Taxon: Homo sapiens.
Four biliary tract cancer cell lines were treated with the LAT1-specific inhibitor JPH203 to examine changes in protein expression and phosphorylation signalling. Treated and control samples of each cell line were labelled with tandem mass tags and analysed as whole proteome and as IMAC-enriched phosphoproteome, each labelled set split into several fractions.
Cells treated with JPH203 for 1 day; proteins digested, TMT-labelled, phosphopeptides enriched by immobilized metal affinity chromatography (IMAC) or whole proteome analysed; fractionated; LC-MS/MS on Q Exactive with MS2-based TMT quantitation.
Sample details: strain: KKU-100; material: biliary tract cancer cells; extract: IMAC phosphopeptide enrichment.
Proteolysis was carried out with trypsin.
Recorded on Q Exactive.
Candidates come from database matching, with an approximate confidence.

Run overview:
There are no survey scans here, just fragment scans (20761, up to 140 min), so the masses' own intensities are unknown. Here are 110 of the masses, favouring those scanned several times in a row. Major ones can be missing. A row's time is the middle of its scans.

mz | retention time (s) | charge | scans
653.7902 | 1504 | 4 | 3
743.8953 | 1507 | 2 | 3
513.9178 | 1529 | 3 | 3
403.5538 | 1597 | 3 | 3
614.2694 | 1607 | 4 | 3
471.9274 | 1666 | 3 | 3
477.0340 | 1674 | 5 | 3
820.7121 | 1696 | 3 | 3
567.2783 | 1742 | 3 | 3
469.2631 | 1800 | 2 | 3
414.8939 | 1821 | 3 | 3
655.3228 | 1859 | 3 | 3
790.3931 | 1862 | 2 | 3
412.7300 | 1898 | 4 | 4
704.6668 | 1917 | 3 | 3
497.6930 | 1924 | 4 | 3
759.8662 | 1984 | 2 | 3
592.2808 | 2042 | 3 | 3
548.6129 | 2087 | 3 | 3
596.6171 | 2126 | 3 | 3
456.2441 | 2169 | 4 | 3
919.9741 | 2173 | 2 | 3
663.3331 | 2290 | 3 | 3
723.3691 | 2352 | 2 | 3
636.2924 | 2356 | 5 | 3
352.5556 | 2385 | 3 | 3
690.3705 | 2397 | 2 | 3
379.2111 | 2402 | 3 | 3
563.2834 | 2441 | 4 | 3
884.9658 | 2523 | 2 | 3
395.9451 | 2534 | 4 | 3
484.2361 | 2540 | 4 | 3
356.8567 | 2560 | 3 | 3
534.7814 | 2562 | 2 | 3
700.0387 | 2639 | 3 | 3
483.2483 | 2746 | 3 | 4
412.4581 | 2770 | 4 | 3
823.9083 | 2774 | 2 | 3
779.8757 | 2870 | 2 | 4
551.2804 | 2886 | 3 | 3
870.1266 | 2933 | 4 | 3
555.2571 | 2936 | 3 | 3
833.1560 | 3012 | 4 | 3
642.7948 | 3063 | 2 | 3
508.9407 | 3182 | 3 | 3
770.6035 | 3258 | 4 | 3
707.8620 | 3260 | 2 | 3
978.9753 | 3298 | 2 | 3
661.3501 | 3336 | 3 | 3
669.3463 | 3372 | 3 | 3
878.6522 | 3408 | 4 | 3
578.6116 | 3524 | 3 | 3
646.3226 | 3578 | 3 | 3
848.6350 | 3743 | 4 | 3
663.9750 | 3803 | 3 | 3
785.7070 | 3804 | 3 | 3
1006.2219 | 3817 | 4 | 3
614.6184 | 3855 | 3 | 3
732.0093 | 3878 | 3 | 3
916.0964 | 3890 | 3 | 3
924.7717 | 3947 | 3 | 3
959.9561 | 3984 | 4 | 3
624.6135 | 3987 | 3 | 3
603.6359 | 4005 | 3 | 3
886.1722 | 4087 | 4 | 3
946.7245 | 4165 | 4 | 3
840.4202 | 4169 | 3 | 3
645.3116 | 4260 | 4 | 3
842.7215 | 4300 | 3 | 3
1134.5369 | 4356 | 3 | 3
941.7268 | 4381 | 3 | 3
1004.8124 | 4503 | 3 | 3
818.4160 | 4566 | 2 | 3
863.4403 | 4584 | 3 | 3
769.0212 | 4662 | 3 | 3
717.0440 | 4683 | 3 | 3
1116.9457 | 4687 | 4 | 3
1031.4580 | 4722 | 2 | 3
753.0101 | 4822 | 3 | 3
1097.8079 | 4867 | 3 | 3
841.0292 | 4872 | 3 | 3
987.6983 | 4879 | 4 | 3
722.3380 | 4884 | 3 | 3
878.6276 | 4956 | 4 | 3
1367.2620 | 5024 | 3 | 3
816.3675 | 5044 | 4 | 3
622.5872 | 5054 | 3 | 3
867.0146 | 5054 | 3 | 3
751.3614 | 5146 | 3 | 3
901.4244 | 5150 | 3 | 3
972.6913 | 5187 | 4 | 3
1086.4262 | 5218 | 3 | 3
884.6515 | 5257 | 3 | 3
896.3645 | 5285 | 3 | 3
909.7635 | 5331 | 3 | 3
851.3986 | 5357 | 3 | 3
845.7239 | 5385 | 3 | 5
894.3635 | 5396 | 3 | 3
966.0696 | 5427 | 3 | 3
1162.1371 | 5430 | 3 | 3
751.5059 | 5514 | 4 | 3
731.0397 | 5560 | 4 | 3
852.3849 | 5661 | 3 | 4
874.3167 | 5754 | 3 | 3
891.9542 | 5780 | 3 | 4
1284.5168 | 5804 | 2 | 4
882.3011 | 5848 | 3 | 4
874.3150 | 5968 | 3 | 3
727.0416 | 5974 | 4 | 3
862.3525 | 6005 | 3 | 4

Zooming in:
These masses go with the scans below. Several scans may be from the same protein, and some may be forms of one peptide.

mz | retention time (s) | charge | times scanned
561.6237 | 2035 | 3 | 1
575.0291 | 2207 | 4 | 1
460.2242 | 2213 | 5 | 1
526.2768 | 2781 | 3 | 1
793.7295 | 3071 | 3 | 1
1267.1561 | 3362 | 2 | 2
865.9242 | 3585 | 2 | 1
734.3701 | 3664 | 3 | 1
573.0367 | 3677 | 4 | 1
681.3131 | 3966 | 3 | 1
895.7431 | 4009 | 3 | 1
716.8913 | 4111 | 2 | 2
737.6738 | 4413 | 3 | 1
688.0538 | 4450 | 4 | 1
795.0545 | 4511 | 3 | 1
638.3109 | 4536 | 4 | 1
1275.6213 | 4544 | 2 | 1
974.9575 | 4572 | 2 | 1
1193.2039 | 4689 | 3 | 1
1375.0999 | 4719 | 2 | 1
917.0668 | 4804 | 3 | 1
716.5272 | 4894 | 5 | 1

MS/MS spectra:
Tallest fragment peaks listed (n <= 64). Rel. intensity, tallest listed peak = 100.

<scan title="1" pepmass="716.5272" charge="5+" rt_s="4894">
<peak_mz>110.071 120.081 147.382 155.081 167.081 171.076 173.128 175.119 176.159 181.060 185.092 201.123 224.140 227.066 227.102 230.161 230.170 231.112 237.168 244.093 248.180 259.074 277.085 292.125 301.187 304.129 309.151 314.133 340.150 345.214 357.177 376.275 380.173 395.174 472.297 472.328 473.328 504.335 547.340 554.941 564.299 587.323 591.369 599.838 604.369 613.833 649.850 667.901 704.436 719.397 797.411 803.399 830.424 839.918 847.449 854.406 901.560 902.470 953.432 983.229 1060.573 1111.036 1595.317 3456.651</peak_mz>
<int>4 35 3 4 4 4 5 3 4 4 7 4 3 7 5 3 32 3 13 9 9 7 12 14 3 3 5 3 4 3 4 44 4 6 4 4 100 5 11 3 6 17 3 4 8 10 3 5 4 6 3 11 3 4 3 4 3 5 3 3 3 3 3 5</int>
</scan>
Plausible peptides:
  [TMT6plex]-LEDSEVRS[Phospho]VAS[Phospho]NQSEM[Oxidation]EFSSLQDMPK[TMT6plex] as its M+1 isotope | 0.25
  [TMT6plex]-LEDSEVRS[Phospho]VASNQS[Phospho]EM[Oxidation]EFSSLQDMPK[TMT6plex] as its M+1 isotope | 0.25
  [TMT6plex]-LEDSEVRS[Phospho]VASNQSEM[Oxidation]EFS[Phospho]SLQDMPK[TMT6plex] as its M+1 isotope | 0.15
  [TMT6plex]-LEDSEVRS[Phospho]VASNQSEM[Oxidation]EFSS[Phospho]LQDMPK[TMT6plex] as its M+1 isotope | 0.15
  none of these | 0.20
From: Cell cycle and apoptosis regulator protein 2 (CCAR2, Q8N163), if the peptide is right
Peak annotations for the leading candidate: y1 (376.28) | y2 (473.33) | y2^2+ (237.17) | y3 (604.37) | y4 (719.40) | y5 (847.45) | b2 (472.30) | b3 (587.32) | b5 (803.40) | b6 (902.47) | y5-17 (830.42) | b8-98^2+ (564.30) | b9-98^2+ (613.83) | SL-28 internal (173.13) | SL internal (201.12) | QD internal (244.09) | EM[Oxidation]-18 internal (259.07) | EM[Oxidation] internal (277.09) | LQD internal (357.18) | imm(F) (120.08) | cleaved tag (230.17)

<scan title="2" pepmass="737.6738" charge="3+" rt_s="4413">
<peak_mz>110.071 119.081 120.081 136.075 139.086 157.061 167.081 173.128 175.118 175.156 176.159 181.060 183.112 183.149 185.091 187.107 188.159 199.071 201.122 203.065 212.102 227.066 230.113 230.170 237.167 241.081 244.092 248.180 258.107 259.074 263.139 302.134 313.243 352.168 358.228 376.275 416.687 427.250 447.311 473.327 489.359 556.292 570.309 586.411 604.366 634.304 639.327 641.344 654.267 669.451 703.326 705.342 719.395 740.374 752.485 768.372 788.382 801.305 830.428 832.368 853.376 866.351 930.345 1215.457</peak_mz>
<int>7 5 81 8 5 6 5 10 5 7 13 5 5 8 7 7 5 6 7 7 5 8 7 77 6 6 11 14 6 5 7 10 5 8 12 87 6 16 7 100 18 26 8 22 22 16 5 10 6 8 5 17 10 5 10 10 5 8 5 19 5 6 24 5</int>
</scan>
Plausible peptides:
  [TMT6plex]-QS[Phospho]EM[Oxidation]EFSSLQDMPK[TMT6plex] | 0.99
From: Cell cycle and apoptosis regulator protein 2 (CCAR2, Q8N163)
Peak annotations: y1 (376.28) | y2 (473.33) | y2^2+ (237.17) | y3 (604.37) | y4 (719.40) | b1 (358.23) | b3 (654.27) | b4 (801.31) | b5 (930.35) | y5-17 (830.43) | b2-98 (427.25) | b3-98 (556.29) | b4-98 (703.33) | b5-98 (832.37) | b5-64 (866.35) | SL-28 internal (173.13) | SL-18 internal (183.11) | SL internal (201.12) | QD internal (244.09) | imm(F) (120.08) | cleaved tag (230.17)

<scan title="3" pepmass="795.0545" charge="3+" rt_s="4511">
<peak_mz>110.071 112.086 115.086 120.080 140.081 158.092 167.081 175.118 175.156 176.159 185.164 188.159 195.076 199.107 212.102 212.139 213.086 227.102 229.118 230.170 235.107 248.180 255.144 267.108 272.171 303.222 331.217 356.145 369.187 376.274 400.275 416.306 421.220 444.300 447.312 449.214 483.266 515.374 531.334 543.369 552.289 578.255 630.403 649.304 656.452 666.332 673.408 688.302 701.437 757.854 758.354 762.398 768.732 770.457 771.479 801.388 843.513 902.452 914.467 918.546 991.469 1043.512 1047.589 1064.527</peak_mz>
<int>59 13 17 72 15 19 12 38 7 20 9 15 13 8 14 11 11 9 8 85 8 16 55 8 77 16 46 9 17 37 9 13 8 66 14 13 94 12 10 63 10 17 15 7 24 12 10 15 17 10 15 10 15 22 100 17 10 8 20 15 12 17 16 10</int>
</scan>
Plausible peptides:
  [TMT6plex]-TLVLDFETEGERNS[Phospho]PNPR | 0.99
From: Zinc finger protein 318 (ZNF318, Q5VUA4)
Peak annotations: y1 (175.12) | y2 (272.17) | y4 (483.27) | b1 (331.22) | b2 (444.30) | b3 (543.37) | b4 (656.45) | b5 (771.48) | b6 (918.55) | b7 (1047.59) | y1-17 (158.09) | y2-17 (255.14) | y3-17 (369.19) | y5-98 (552.29) | y6-98 (666.33) | y13-98^2+ (757.85) | a1 (303.22) | a2 (416.31) | a3 (515.37) | precursor-98^3+ (762.40) | PN internal (212.10) | LD internal (229.12) | imm(R-17) (112.09) | imm(F) (120.08) | cleaved tag (230.17) | y13-98^2+ M+1 (758.35)

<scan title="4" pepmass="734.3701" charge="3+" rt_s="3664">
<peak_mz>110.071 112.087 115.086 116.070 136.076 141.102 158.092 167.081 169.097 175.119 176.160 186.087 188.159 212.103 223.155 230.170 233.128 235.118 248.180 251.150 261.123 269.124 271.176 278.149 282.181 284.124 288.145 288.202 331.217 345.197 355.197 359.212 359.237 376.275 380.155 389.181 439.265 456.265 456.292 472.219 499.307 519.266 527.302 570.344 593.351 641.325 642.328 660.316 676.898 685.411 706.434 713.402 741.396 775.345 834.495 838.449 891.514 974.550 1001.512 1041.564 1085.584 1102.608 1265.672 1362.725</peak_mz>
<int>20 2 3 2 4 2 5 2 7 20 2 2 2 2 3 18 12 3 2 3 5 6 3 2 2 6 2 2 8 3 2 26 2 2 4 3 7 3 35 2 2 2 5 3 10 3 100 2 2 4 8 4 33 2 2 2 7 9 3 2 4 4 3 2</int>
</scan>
Plausible peptides:
  [TMT6plex]-EPADVPYQT[Phospho]GQLHPAIR | 0.99
From: Receptor-type tyrosine-protein phosphatase mu (PTPRM, P28827)
Peak annotations: y1 (175.12) | y2 (288.20) | y3 (359.24) | y4 (456.29) | y5 (593.35) | y6 (706.43) | y7 (834.50) | y8 (891.51) | b1 (359.21) | b2 (456.27) | b3 (527.30) | b4 (642.33) | b5 (741.40) | b6 (838.45) | b7 (1001.51) | y1-17 (158.09) | y2-17 (271.18) | y4-17 (439.27) | y9-98 (974.55) | y10-98 (1102.61) | y11-98 (1265.67) | y12-98 (1362.73) | a1 (331.22) | a3 (499.31) | a5 (713.40) | PA-28 internal (141.10) | PA internal (169.10) | GQ internal (186.09) | LH-28 internal (223.16) | PY-28 internal (233.13) | HP internal (235.12) | LH internal (251.15) | PY internal (261.12) | PAI internal (282.18) | PAD internal (284.12) | PYQ internal (389.18) | imm(H) (110.07) | imm(R-17) (112.09) | imm(Y) (136.08) | cleaved tag (230.17)

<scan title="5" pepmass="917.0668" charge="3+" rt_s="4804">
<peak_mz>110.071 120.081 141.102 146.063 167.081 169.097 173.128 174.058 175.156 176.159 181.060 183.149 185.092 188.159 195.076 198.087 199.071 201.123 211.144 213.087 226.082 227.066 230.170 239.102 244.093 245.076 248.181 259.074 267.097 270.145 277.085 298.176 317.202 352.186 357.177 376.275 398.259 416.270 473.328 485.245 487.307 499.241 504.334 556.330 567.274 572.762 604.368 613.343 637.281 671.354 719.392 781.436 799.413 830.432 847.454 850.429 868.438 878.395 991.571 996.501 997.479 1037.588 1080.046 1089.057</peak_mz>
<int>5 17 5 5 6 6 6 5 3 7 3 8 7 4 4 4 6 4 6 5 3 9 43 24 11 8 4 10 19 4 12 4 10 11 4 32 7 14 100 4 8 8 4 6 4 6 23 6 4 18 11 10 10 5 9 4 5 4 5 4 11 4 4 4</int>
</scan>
Plausible peptides:
  [TMT6plex]-SVASNQS[Phospho]EM[Oxidation]EFS[Phospho]SLQDMPK[TMT6plex] | 0.35
  [TMT6plex]-SVASNQS[Phospho]EM[Oxidation]EFSS[Phospho]LQDMPK[TMT6plex] | 0.25
  [TMT6plex]-SVASNQSEM[Oxidation]EFS[Phospho]S[Phospho]LQDMPK[TMT6plex] | 0.10
  [TMT6plex]-SVAS[Phospho]NQS[Phospho]EM[Oxidation]EFSSLQDMPK[TMT6plex] | 0.10
  none of these | 0.20
From: Cell cycle and apoptosis regulator protein 2 (CCAR2, Q8N163), if the peptide is right
Peak annotations for the leading candidate: y1 (376.28) | y2 (473.33) | y3 (604.37) | y4 (719.39) | y5 (847.45) | b1 (317.20) | b2 (416.27) | b3 (487.31) | y5-17 (830.43) | b2-18 (398.26) | b4-18 (556.33) | b5-17 (671.35) | b6-17 (799.41) | SL-28 internal (173.13) | SL internal (201.12) | QD internal (244.09) | EM[Oxidation]-18 internal (259.07) | EM[Oxidation] internal (277.09) | LQD internal (357.18) | imm(F) (120.08) | cleaved tag (230.17)

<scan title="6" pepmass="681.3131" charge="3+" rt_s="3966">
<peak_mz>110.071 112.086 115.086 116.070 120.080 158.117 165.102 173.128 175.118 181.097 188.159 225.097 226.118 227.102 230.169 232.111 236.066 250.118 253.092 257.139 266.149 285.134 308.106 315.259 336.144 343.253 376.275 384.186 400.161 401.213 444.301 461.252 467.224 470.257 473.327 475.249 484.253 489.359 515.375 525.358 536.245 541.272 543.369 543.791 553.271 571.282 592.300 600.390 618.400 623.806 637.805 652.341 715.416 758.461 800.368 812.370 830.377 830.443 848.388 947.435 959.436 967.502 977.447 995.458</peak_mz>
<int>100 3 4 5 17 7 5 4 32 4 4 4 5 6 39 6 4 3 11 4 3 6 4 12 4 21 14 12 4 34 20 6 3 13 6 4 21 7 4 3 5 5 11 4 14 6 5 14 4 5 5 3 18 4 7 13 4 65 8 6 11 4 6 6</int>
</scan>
Plausible peptides:
  [TMT6plex]-ITVGNDHFC[Carbamidomethyl]VST[Phospho]PER as its M+1 isotope | 0.65
  none of these | 0.35
From: Zinc finger protein 318 (ZNF318, Q5VUA4), if the peptide is right
Peak annotations: y1 (175.12) | y3 (401.21) | b1 (343.25) | b2 (444.30) | b3 (543.37) | b4 (600.39) | y3-17 (384.19) | y4-98 (484.25) | y5-98 (571.28) | y7-98 (830.38) | y8-98 (977.45) | b3-18 (525.36) | b7-17^2+ (475.25) | a1 (315.26) | a3 (515.38) | DH-28 internal (225.10) | PE internal (227.10) | DH internal (253.09) | HF-28 internal (257.14) | HF internal (285.13) | FC[Carbamidomethyl] internal (308.11) | DHF internal (400.16) | imm(H) (110.07) | imm(R-17) (112.09) | imm(F) (120.08) | cleaved tag (230.17)

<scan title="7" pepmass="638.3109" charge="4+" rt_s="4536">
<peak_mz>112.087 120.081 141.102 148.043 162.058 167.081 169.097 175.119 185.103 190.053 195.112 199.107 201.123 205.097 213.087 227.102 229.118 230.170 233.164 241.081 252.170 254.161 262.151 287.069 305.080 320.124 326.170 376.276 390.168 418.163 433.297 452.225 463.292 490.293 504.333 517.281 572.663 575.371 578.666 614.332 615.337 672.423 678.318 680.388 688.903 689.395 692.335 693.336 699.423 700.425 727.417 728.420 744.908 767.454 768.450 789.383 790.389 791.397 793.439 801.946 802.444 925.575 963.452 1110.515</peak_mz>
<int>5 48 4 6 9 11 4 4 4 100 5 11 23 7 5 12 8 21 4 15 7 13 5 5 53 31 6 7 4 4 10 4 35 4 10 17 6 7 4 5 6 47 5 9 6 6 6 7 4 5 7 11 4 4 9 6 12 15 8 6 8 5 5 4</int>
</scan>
Plausible peptides:
  [Acetyl]-M[Oxidation]DLFGDLPEPERS[Phospho]PRPAAGK[TMT6plex] | 0.99
From: Integrin-linked kinase-associated serine/threonine phosphatase 2C (ILKAP, Q9H0C8)
Peak annotations: y1 (376.28) | y2 (433.30) | y3 (504.33) | y4 (575.37) | y5 (672.42) | y7 (925.58) | y7^2+ (463.29) | b1 (190.05) | b2 (305.08) | b3 (418.16) | y11-98^2+ (688.90) | y13-98^2+ (801.95) | b2-64 (241.08) | b2-18 (287.07) | a1 (162.06) | a3 (390.17) | PA-28 internal (141.10) | PA internal (169.10) | PE-28 internal (199.11) | DL-28 internal (201.12) | FG internal (205.10) | PE internal (227.10) | DL internal (229.12) | PR internal (254.16) | FGD internal (320.12) | DLP internal (326.17) | imm(R-17) (112.09) | imm(F) (120.08) | cleaved tag (230.17) | y13-98^2+ M+1 (802.44)

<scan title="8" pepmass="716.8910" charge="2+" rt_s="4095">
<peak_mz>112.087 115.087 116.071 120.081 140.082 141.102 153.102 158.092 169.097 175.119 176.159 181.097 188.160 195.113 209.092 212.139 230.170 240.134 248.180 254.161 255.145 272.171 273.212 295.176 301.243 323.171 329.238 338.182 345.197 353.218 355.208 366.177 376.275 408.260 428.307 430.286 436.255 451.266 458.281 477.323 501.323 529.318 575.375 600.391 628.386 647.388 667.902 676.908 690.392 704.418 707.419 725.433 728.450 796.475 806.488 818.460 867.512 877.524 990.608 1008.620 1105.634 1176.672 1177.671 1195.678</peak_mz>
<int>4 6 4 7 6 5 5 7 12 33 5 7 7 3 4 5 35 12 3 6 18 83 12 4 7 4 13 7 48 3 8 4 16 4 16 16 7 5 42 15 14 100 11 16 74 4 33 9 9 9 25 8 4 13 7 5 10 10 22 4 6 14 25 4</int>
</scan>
Plausible peptides:
  [TMT6plex]-DLAVPAALT[Phospho]PR | 0.99
From: Nuclear pore membrane glycoprotein 210 (NUP210, Q8TEM1)
Peak annotations: y1 (175.12) | y2 (272.17) | b1 (345.20) | b2 (458.28) | b3 (529.32) | b4 (628.39) | b5 (725.43) | b6 (796.48) | b7 (867.51) | y1-17 (158.09) | y2-18 (254.16) | y2-17 (255.15) | y3-98 (355.21) | y8-98 (806.49) | y9-98 (877.52) | y10-98 (990.61) | a2 (430.29) | a3 (501.32) | a4 (600.39) | precursor-98^2+ (667.90) | PA-28 internal (141.10) | PA internal (169.10) | PAA internal (240.13) | PAAL internal (353.22) | imm(R-17) (112.09) | cleaved tag (230.17)

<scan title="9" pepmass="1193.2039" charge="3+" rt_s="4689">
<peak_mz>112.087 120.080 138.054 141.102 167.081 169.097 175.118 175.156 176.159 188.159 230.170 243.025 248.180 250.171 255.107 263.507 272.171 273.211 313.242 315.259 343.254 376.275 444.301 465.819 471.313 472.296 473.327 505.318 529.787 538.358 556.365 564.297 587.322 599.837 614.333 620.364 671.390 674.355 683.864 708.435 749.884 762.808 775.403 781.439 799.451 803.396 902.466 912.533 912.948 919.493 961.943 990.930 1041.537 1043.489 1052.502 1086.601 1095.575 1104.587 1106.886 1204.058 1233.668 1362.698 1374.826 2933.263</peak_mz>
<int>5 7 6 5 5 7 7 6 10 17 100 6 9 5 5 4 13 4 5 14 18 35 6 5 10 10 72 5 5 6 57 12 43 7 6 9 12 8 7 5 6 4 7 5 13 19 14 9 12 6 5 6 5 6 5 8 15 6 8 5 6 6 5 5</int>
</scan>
Plausible peptides:
  [TMT6plex]-LEDSEVRS[Phospho]VASNQS[Phospho]EMEFSSLQDM[Oxidation]PK[TMT6plex] | 0.60
  [TMT6plex]-LEDSEVRS[Phospho]VASNQSEMEFS[Phospho]SLQDM[Oxidation]PK[TMT6plex] | 0.10
  [TMT6plex]-LEDSEVRS[Phospho]VASNQSEMEFSS[Phospho]LQDM[Oxidation]PK[TMT6plex] | 0.10
  [TMT6plex]-LEDSEVRS[Phospho]VAS[Phospho]NQSEMEFSSLQDM[Oxidation]PK[TMT6plex] | 0.05
From: Cell cycle and apoptosis regulator protein 2 (CCAR2, Q8N163)
Peak annotations for the leading candidate: y1 (376.28) | y2 (473.33) | y3 (620.36) | b1 (343.25) | b2 (472.30) | b3 (587.32) | b4 (674.36) | b5 (803.40) | b6 (902.47) | b7^2+ (529.79) | y3-64 (556.37) | y4-64 (671.39) | y5-64 (799.45) | y6-64 (912.53) | y8-64 (1086.60) | y9-64 (1233.67) | b7-17 (1041.54) | b8-98^2+ (564.30) | b12-98^2+ (749.88) | b15-98^2+ (961.94) | a1 (315.26) | a2 (444.30) | a5 (775.40) | imm(R-17) (112.09) | imm(F) (120.08) | cleaved tag (230.17)

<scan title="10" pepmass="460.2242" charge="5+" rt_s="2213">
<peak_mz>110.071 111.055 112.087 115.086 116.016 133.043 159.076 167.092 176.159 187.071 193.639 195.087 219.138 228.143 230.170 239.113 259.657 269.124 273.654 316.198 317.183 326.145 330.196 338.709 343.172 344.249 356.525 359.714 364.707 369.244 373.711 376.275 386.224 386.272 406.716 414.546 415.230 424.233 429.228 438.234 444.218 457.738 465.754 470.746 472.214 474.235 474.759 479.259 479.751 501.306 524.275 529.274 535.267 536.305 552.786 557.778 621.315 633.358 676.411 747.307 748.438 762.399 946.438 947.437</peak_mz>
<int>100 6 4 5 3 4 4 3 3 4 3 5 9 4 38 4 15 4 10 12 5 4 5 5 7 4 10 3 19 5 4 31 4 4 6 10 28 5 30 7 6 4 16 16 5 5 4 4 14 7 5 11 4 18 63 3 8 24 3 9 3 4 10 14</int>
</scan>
Plausible peptides:
  [TMT6plex]-RC[Carbamidomethyl]LS[Phospho]ETHGEREPC[Carbamidomethyl]K[TMT6plex] | 0.90
  [TMT6plex]-RC[Carbamidomethyl]LSET[Phospho]HGEREPC[Carbamidomethyl]K[TMT6plex] | 0.10
From: E3 SUMO-protein ligase CBX4 (CBX4, O00257)
Peak annotations for the leading candidate: y1 (376.28) | y2 (536.31) | y3 (633.36) | y3^2+ (317.18) | y4 (762.40) | y6^2+ (524.28) | y7^2+ (552.79) | y8^2+ (621.32) | y8^3+ (414.55) | b1 (386.27) | b1^2+ (193.64) | b2^2+ (273.65) | b3^2+ (330.20) | b2-17 (529.27) | b4-98^2+ (364.71) | b5-98^2+ (429.23) | b6-98^2+ (479.75) | GE-28 internal (159.08) | HG-28 internal (167.09) | GE internal (187.07) | HG internal (195.09) | TH internal (239.11) | GER internal (343.17) | GERE internal (472.21) | imm(H) (110.07) | imm(R-17) (112.09) | imm(C(cam)) (133.04) | cleaved tag (230.17)

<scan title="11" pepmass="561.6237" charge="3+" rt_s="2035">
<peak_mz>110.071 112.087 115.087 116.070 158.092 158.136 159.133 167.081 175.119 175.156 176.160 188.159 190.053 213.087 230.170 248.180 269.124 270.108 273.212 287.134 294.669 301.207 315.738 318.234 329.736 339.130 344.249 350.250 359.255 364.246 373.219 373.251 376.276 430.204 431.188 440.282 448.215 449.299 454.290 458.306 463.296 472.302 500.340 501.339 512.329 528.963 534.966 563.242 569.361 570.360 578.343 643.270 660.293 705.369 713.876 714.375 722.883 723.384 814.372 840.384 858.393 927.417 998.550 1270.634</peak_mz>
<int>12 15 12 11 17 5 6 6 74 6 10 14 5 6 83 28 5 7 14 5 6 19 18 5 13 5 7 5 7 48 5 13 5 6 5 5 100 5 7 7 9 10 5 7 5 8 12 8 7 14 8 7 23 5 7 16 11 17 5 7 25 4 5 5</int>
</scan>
Plausible peptides:
  [TMT6plex]-AK[TMT6plex]S[Phospho]PTPDGSER | 0.98
From: YTH domain-containing protein 1 (YTHDC1, Q96MU7)
Peak annotations: y1 (175.12) | y4 (448.22) | y5 (563.24) | y6 (660.29) | y8 (858.39) | b1 (301.21) | b2^2+ (329.74) | y1-17 (158.09) | y2-17 (287.13) | y4-18 (430.20) | y4-17 (431.19) | y6-17 (643.27) | y8-18 (840.38) | y9-98 (927.42) | b3-98^2+ (364.25) | b5-98^2+ (463.30) | a1 (273.21) | precursor-98^3+ (528.96) | PD internal (213.09) | PDG internal (270.11) | imm(R-17) (112.09) | cleaved tag (230.17)

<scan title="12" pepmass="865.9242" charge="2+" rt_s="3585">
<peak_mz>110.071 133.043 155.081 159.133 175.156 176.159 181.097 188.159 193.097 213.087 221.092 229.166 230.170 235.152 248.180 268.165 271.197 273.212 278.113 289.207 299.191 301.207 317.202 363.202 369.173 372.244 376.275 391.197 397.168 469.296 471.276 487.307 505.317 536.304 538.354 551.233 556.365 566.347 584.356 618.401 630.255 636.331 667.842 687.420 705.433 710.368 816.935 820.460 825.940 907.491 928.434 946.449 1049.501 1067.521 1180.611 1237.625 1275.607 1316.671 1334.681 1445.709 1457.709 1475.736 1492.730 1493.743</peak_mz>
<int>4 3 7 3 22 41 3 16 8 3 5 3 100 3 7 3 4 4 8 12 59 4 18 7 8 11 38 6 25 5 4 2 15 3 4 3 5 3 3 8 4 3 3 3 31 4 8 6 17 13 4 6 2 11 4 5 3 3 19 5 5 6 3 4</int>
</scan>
Plausible peptides:
  [TMT6plex]-S[Phospho]PGLC[Carbamidomethyl]SDSLEK[TMT6plex] | 0.99
From: Zinc finger protein 318 (ZNF318, Q5VUA4)
Peak annotations: y1 (376.28) | y2 (505.32) | y3 (618.40) | y4 (705.43) | y5 (820.46) | y6 (907.49) | y7 (1067.52) | y8 (1180.61) | y9 (1237.63) | y10 (1334.68) | y10^2+ (667.84) | b1 (397.17) | y2-18 (487.31) | y4-18 (687.42) | y7-18 (1049.50) | y10-18 (1316.67) | b4-98 (566.35) | b7-98 (928.43) | a1 (369.17) | precursor-98^2+ (816.94) | PGL internal (268.17) | PGLC[Carbamidomethyl]SD internal (630.26) | imm(C(cam)) (133.04) | cleaved tag (230.17)

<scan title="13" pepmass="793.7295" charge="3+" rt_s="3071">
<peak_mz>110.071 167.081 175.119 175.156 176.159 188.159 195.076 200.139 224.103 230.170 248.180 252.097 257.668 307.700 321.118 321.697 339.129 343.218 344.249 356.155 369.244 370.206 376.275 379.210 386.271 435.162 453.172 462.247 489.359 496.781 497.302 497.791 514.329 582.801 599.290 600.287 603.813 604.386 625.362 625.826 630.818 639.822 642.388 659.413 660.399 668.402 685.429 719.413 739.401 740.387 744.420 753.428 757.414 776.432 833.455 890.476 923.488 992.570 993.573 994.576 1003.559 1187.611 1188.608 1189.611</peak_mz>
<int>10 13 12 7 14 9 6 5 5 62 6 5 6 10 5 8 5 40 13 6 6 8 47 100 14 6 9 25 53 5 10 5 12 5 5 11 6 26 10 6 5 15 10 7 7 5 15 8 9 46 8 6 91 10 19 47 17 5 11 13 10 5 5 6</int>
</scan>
Plausible peptides:
  [TMT6plex]-RQQDPS[Phospho]PGSNLGGGDDLK[TMT6plex] | 0.99
From: Isoform 2 of Core-binding factor subunit beta (CBFB, Q13951-2)
Peak annotations: y1 (376.28) | y2 (489.36) | y3 (604.39) | y4 (719.41) | y5 (776.43) | y6 (833.46) | y7 (890.48) | y8 (1003.56) | b1 (386.27) | b2 (514.33) | b2^2+ (257.67) | b3 (642.39) | b3^2+ (321.70) | b4 (757.41) | b4^2+ (379.21) | y10-17 (1187.61) | b2-17 (497.30) | b3-17 (625.36) | b4-18 (739.40) | b4-17 (740.39) | b4-18^2+ (370.21) | b6-98 (923.49) | b6-98^2+ (462.25) | b9-98^2+ (582.80) | b10-98^2+ (639.82) | PGSN internal (356.16) | cleaved tag (230.17) | y10-17 M+1 (1188.61) | y10-17 M+2 (1189.61)

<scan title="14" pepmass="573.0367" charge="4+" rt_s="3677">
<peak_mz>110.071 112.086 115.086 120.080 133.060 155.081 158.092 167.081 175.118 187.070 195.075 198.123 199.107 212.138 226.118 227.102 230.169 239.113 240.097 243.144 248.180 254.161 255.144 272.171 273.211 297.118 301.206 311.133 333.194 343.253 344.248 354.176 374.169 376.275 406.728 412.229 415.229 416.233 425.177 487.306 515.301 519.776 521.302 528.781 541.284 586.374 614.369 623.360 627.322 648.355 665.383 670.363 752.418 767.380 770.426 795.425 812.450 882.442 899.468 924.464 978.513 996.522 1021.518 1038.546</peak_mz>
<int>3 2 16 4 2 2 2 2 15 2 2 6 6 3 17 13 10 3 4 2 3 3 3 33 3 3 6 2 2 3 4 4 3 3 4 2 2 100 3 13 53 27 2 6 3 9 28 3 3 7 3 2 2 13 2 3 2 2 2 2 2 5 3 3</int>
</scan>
Plausible peptides:
  [TMT6plex]-ADVVPQQADPEFPRAS[Phospho]PR | 0.99
From: Calmodulin-regulated spectrin-associated protein 1 (CAMSAP1, Q5T5Y3)
Peak annotations: y1 (175.12) | y2 (272.17) | b1 (301.21) | b2 (416.23) | b3 (515.30) | b4 (614.37) | y1-17 (158.09) | y2-18 (254.16) | y2-17 (255.14) | y4-98 (412.23) | y6-98 (665.38) | y6-98^2+ (333.19) | y7-98 (812.45) | y7-98^2+ (406.73) | y9-98 (1038.55) | y9-98^2+ (519.78) | a1 (273.21) | a3 (487.31) | a4 (586.37) | AD internal (187.07) | PQ-28 internal (198.12) | PE-28 internal (199.11) | PQ internal (226.12) | PE internal (227.10) | PQQ internal (354.18) | PEF internal (374.17) | PEFPR internal (627.32) | imm(R-17) (112.09) | imm(F) (120.08) | cleaved tag (230.17)

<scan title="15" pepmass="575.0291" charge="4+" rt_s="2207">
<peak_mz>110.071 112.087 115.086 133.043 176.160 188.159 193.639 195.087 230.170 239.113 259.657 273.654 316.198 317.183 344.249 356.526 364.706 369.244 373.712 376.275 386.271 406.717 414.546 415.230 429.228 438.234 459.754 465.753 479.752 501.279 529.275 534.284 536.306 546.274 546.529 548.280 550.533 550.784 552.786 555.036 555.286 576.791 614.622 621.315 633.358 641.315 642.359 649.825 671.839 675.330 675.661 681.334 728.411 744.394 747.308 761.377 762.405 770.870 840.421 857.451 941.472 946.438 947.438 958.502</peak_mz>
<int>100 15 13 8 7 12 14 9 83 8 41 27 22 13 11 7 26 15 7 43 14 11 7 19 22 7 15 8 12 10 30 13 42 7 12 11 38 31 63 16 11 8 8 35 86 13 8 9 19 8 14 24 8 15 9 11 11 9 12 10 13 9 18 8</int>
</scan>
Same neutral mass as scan 10, at another charge and at about the same time. Shared peaks include scan 10's y1, y2, y3, y3^2+, y4, y7^2+, y8^2+ and y8^3+.
Plausible peptides:
  [TMT6plex]-RC[Carbamidomethyl]LS[Phospho]ETHGEREPC[Carbamidomethyl]K[TMT6plex] | 0.95
From: E3 SUMO-protein ligase CBX4 (CBX4, O00257)
Peak annotations: y1 (376.28) | y2 (536.31) | y3 (633.36) | y3^2+ (317.18) | y4 (762.41) | y5^2+ (459.75) | y7^2+ (552.79) | y8^2+ (621.32) | y8^3+ (414.55) | y9^2+ (671.84) | b1 (386.27) | b1^2+ (193.64) | b2^2+ (273.65) | y4-18 (744.39) | y11-98^2+ (770.87) | b2-17 (529.28) | b3-17 (642.36) | b4-98 (728.41) | b4-98^2+ (364.71) | b5-98 (857.45) | b5-98^2+ (429.23) | b6-98 (958.50) | b6-98^2+ (479.75) | b7-98^2+ (548.28) | b8-98^2+ (576.79) | b9-98^2+ (641.32) | precursor-98^4+ (550.53) | HG internal (195.09) | TH internal (239.11) | imm(H) (110.07) | imm(R-17) (112.09) | imm(C(cam)) (133.04) | cleaved tag (230.17) | precursor-98^4+ M+1 (550.78)

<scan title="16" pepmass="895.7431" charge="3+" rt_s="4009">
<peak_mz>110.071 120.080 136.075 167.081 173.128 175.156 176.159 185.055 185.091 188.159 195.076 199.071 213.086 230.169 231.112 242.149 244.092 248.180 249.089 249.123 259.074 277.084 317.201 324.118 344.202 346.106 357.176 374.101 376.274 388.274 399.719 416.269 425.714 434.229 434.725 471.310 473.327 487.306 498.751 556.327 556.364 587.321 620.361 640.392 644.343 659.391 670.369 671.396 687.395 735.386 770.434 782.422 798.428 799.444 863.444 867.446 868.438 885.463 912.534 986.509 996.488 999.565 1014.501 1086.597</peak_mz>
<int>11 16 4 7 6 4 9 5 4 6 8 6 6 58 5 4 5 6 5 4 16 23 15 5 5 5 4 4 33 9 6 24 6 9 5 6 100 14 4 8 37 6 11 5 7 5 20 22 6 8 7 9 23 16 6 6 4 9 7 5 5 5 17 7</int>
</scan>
Plausible peptides:
  [TMT6plex]-SVAS[Phospho]NQSEM[Oxidation]EFSSLQDM[Oxidation]PK[TMT6plex] | 0.98
From: Cell cycle and apoptosis regulator protein 2 (CCAR2, Q8N163)
Peak annotations: y1 (376.27) | y2 (473.33) | y3 (620.36) | y4 (735.39) | y5 (863.44) | b1 (317.20) | b2 (416.27) | b3 (487.31) | y3-64 (556.36) | y5-64 (799.44) | y6-64 (912.53) | y7-64 (999.57) | y8-64 (1086.60) | b4-98 (556.33) | b5-98 (670.37) | b6-98 (798.43) | b7-98 (885.46) | b8-98 (1014.50) | a2 (388.27) | LQ internal (242.15) | QD internal (244.09) | EM[Oxidation]-28 internal (249.09) | EM[Oxidation]-18 internal (259.07) | EM[Oxidation] internal (277.08) | LQD internal (357.18) | imm(F) (120.08) | cleaved tag (230.17)

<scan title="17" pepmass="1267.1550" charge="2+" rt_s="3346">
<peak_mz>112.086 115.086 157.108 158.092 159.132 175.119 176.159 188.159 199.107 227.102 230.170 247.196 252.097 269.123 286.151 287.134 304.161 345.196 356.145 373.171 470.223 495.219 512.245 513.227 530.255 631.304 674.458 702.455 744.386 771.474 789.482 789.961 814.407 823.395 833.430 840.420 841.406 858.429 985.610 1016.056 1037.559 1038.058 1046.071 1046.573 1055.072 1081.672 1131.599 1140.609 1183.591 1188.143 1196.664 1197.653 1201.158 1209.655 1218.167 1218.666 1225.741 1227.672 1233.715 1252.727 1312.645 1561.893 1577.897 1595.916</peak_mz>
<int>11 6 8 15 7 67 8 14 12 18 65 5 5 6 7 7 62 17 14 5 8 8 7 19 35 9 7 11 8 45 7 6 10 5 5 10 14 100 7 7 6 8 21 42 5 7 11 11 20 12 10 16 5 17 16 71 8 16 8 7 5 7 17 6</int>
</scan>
Plausible peptides:
  [TMT6plex]-DK[TMT6plex]S[Phospho]PVREPIDNLTPEER | 0.99
From: RNA-binding protein 39 (RBM39, Q14498)
Peak annotations: y1 (175.12) | y2 (304.16) | y4 (530.26) | y5 (631.30) | y6 (744.39) | y7 (858.43) | y10 (1183.59) | y11 (1312.65) | b1 (345.20) | b2 (702.46) | y1-18 (157.11) | y1-17 (158.09) | y2-18 (286.15) | y2-17 (287.13) | y4-18 (512.25) | y4-17 (513.23) | y7-18 (840.42) | y7-17 (841.41) | y16-98^2+ (1046.07) | b3-98 (771.47) | b7-98 (1252.73) | b10-98 (1577.90) | a2 (674.46) | precursor-98^2+ (1218.17) | TP internal (199.11) | EP internal (227.10) | PEE internal (356.15) | imm(R-17) (112.09) | cleaved tag (230.17) | y16-98^2+ M+1 (1046.57)

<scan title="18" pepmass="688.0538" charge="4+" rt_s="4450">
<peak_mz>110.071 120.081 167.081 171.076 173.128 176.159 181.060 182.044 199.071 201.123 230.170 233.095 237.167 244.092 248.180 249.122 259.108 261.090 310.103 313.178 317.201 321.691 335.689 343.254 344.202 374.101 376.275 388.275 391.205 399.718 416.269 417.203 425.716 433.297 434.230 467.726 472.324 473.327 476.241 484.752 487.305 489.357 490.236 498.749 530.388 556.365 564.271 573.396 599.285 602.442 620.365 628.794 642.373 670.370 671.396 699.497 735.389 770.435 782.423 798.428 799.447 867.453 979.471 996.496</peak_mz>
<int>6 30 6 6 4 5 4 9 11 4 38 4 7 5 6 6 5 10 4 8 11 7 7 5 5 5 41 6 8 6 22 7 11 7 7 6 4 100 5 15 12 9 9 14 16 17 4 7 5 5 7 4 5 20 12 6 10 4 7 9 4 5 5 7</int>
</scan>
Relative to scan 16, this peptide measures about 63.98 Da heavier. The peaks in common include scan 16's b1, b2, b3, y1, y2, y3 and y4.
Plausible peptides:
  [TMT6plex]-SVAS[Phospho]NQS[Phospho]EMEFSSLQDM[Oxidation]PK[TMT6plex] | 0.55
  [TMT6plex]-SVAS[Phospho]NQSEMEFS[Phospho]SLQDM[Oxidation]PK[TMT6plex] | 0.20
  [TMT6plex]-SVAS[Phospho]NQSEMEFSS[Phospho]LQDM[Oxidation]PK[TMT6plex] | 0.20
From: Cell cycle and apoptosis regulator protein 2 (CCAR2, Q8N163)
Peak annotations for the leading candidate: y1 (376.28) | y2 (473.33) | y2^2+ (237.17) | y3 (620.37) | y4 (735.39) | b1 (317.20) | b2 (416.27) | b3 (487.31) | y3-64 (556.37) | y5-64 (799.45) | b5-98 (670.37) | b6-98 (798.43) | a2 (388.28) | SL-28 internal (173.13) | SL internal (201.12) | EM-28 internal (233.10) | QD internal (244.09) | EM internal (261.09) | imm(F) (120.08) | cleaved tag (230.17)

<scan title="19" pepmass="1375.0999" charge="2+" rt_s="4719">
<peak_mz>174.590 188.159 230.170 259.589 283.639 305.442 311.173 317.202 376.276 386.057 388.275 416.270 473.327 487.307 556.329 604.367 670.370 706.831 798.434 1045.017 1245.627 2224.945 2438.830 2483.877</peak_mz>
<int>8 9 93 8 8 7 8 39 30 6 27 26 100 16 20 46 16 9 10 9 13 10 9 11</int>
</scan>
Plausible peptides:
  [TMT6plex]-SVAS[Phospho]NQSEM[Oxidation]EFSS[Phospho]LQDMPK[TMT6plex] | 0.35
  [TMT6plex]-SVAS[Phospho]NQS[Phospho]EM[Oxidation]EFSSLQDMPK[TMT6plex] | 0.30
  [TMT6plex]-SVAS[Phospho]NQSEM[Oxidation]EFS[Phospho]SLQDMPK[TMT6plex] | 0.30
From: Cell cycle and apoptosis regulator protein 2 (CCAR2, Q8N163)
Peak annotations for the leading candidate: y1 (376.28) | y2 (473.33) | y3 (604.37) | b1 (317.20) | b2 (416.27) | b3 (487.31) | b4-98 (556.33) | b5-98 (670.37) | b6-98 (798.43) | a2 (388.28) | cleaved tag (230.17)

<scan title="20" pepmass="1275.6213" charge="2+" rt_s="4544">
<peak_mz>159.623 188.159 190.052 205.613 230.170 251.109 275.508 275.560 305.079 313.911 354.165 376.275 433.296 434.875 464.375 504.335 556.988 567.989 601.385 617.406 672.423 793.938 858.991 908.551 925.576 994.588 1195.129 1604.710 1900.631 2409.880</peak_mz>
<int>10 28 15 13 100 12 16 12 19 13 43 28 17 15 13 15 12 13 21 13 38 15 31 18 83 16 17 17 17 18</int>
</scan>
Same neutral mass as scan 7, at another charge and at about the same time. The peaks in common include that scan's b1, b2, y1, y2, y3, y5 and y7.
Plausible peptides:
  [Acetyl]-M[Oxidation]DLFGDLPEPERS[Phospho]PRPAAGK[TMT6plex] | 0.90
From: Integrin-linked kinase-associated serine/threonine phosphatase 2C (ILKAP, Q9H0C8)
Peak annotations: y1 (376.28) | y2 (433.30) | y3 (504.34) | y5 (672.42) | y7 (925.58) | b1 (190.05) | b2 (305.08) | y7-17 (908.55) | y8-98 (994.59) | b3-64 (354.17) | cleaved tag (230.17)

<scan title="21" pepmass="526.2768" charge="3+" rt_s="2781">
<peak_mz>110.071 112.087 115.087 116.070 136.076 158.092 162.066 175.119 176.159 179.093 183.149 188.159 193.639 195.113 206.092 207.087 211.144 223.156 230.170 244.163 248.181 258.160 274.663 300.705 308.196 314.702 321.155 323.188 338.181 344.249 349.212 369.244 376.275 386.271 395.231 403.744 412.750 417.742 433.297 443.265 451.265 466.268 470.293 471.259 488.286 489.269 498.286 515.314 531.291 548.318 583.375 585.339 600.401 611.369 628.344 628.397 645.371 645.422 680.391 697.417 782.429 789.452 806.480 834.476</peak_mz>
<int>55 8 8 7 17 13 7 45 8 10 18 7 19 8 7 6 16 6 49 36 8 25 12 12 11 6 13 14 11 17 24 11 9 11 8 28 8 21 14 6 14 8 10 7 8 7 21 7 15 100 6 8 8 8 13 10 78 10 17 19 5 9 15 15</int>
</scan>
Plausible peptides:
  [TMT6plex]-RELS[Phospho]HPPLYR | 0.99
From: Son of sevenless homolog 2 (SOS2, Q07890)
Peak annotations: y1 (175.12) | y2 (338.18) | y3 (451.27) | y4 (548.32) | y4^2+ (274.66) | y5 (645.37) | y5^2+ (323.19) | y6 (782.43) | b1 (386.27) | b1^2+ (193.64) | b2 (515.31) | b2^2+ (258.16) | b3 (628.40) | b3^2+ (314.70) | y1-17 (158.09) | y2-17 (321.16) | y4-17 (531.29) | y5-17 (628.34) | b2-17 (498.29) | b3-17 (611.37) | b4-98 (697.42) | b4-98^2+ (349.21) | b5-98 (834.48) | b5-98^2+ (417.74) | b6-98^2+ (466.27) | a3 (600.40) | PL-28 internal (183.15) | PP internal (195.11) | PL internal (211.14) | PPL internal (308.20) | PPLY internal (471.26) | imm(H) (110.07) | imm(R-17) (112.09) | imm(Y) (136.08) | cleaved tag (230.17)

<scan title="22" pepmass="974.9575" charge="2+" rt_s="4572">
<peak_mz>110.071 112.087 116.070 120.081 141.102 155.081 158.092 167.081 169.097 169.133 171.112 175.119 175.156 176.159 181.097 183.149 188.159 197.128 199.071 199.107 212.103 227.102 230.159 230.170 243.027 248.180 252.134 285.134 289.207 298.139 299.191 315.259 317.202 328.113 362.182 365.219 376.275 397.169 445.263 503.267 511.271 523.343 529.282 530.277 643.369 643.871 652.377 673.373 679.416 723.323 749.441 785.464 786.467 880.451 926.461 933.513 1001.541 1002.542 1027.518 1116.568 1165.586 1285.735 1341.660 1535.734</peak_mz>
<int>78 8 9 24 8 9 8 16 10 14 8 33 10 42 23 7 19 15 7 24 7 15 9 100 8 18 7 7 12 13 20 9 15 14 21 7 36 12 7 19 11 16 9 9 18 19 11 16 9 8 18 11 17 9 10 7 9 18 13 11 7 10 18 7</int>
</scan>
Plausible peptides:
  [TMT6plex]-SPN[Deamidated]S[Phospho]HDSEPWTLLR | 0.55
  [TMT6plex]-S[Phospho]PNSHDSEPWTLLR as its M+1 isotope | 0.15
  [TMT6plex]-SPNS[Phospho]HDSEPWTLLR as its M+1 isotope | 0.05
  none of these | 0.25
From: Calmodulin-regulated spectrin-associated protein 1 (CAMSAP1, Q5T5Y3), if the peptide is right
Peak annotations for the leading candidate: y1 (175.12) | y6 (785.46) | y8 (1001.54) | y9 (1116.57) | b1 (317.20) | b3 (529.28) | y1-17 (158.09) | b3-18 (511.27) | a1 (289.21) | imm(H) (110.07) | imm(R-17) (112.09) | cleaved tag (230.17)

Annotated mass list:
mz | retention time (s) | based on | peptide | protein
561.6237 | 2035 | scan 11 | [TMT6plex]-AK[TMT6plex]S[Phospho]PTPDGSER | YTHDC1
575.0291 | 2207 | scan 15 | [TMT6plex]-RC[Carbamidomethyl]LS[Phospho]ETHGEREPC[Carbamidomethyl]K[TMT6plex] | CBX4
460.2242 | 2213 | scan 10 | [TMT6plex]-RC[Carbamidomethyl]LS[Phospho]ETHGEREPC[Carbamidomethyl]K[TMT6plex] (site uncertain) | CBX4
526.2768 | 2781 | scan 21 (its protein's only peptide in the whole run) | [TMT6plex]-RELS[Phospho]HPPLYR | SOS2 (rests on one peptide)
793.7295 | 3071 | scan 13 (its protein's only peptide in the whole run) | [TMT6plex]-RQQDPS[Phospho]PGSNLGGGDDLK[TMT6plex] | CBFB (rests on one peptide)
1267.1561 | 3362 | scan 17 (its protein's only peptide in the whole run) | [TMT6plex]-DK[TMT6plex]S[Phospho]PVREPIDNLTPEER | RBM39 (rests on one peptide)
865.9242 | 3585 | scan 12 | [TMT6plex]-S[Phospho]PGLC[Carbamidomethyl]SDSLEK[TMT6plex] | ZNF318
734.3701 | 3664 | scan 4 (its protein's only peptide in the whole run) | [TMT6plex]-EPADVPYQT[Phospho]GQLHPAIR | PTPRM (rests on one peptide)
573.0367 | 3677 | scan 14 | [TMT6plex]-ADVVPQQADPEFPRAS[Phospho]PR | CAMSAP1
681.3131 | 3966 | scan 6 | [TMT6plex]-ITVGNDHFC[Carbamidomethyl]VST[Phospho]PER as its M+1 isotope (uncertain) | ZNF318, if the peptide is right
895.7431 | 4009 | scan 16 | [TMT6plex]-SVAS[Phospho]NQSEM[Oxidation]EFSSLQDM[Oxidation]PK[TMT6plex] | CCAR2
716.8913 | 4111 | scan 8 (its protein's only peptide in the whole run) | [TMT6plex]-DLAVPAALT[Phospho]PR | NUP210 (rests on one peptide)
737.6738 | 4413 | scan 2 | [TMT6plex]-QS[Phospho]EM[Oxidation]EFSSLQDMPK[TMT6plex] | CCAR2
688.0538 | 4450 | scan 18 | [TMT6plex]-SVAS[Phospho]NQS[Phospho]EMEFSSLQDM[Oxidation]PK[TMT6plex] (site uncertain) | CCAR2
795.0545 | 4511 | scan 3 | [TMT6plex]-TLVLDFETEGERNS[Phospho]PNPR | ZNF318
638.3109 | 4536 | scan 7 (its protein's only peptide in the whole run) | [Acetyl]-M[Oxidation]DLFGDLPEPERS[Phospho]PRPAAGK[TMT6plex] | ILKAP (rests on one peptide)
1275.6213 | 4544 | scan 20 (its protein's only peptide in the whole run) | [Acetyl]-M[Oxidation]DLFGDLPEPERS[Phospho]PRPAAGK[TMT6plex] | ILKAP (rests on one peptide)
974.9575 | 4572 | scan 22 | [TMT6plex]-SPN[Deamidated]S[Phospho]HDSEPWTLLR (uncertain) | CAMSAP1, if the peptide is right
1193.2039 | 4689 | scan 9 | [TMT6plex]-LEDSEVRS[Phospho]VASNQS[Phospho]EMEFSSLQDM[Oxidation]PK[TMT6plex] (site uncertain) | CCAR2
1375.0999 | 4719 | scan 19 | [TMT6plex]-SVAS[Phospho]NQSEM[Oxidation]EFSS[Phospho]LQDMPK[TMT6plex] (site uncertain) | CCAR2
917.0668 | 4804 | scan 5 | [TMT6plex]-SVASNQS[Phospho]EM[Oxidation]EFS[Phospho]SLQDMPK[TMT6plex] (only a guess) | CCAR2, if the peptide is right
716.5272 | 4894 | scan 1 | [TMT6plex]-LEDSEVRS[Phospho]VAS[Phospho]NQSEM[Oxidation]EFSSLQDMPK[TMT6plex] as its M+1 isotope (only a guess) | CCAR2, if the peptide is right

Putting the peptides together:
- Scans 2, 9, 16, 18 and 19: 3 peptides of Cell cycle and apoptosis regulator protein 2 (CCAR2, Q8N163). These scans cover residues 668-693 of its 923 residues. Scans 1 and 5 may belong here too.
- Scans 3 and 12: 2 peptides of Zinc finger protein 318 (ZNF318, Q5VUA4). These scans cover residues 136-146 and 2078-2095 of its 2279 residues. Scan 6 may belong here too.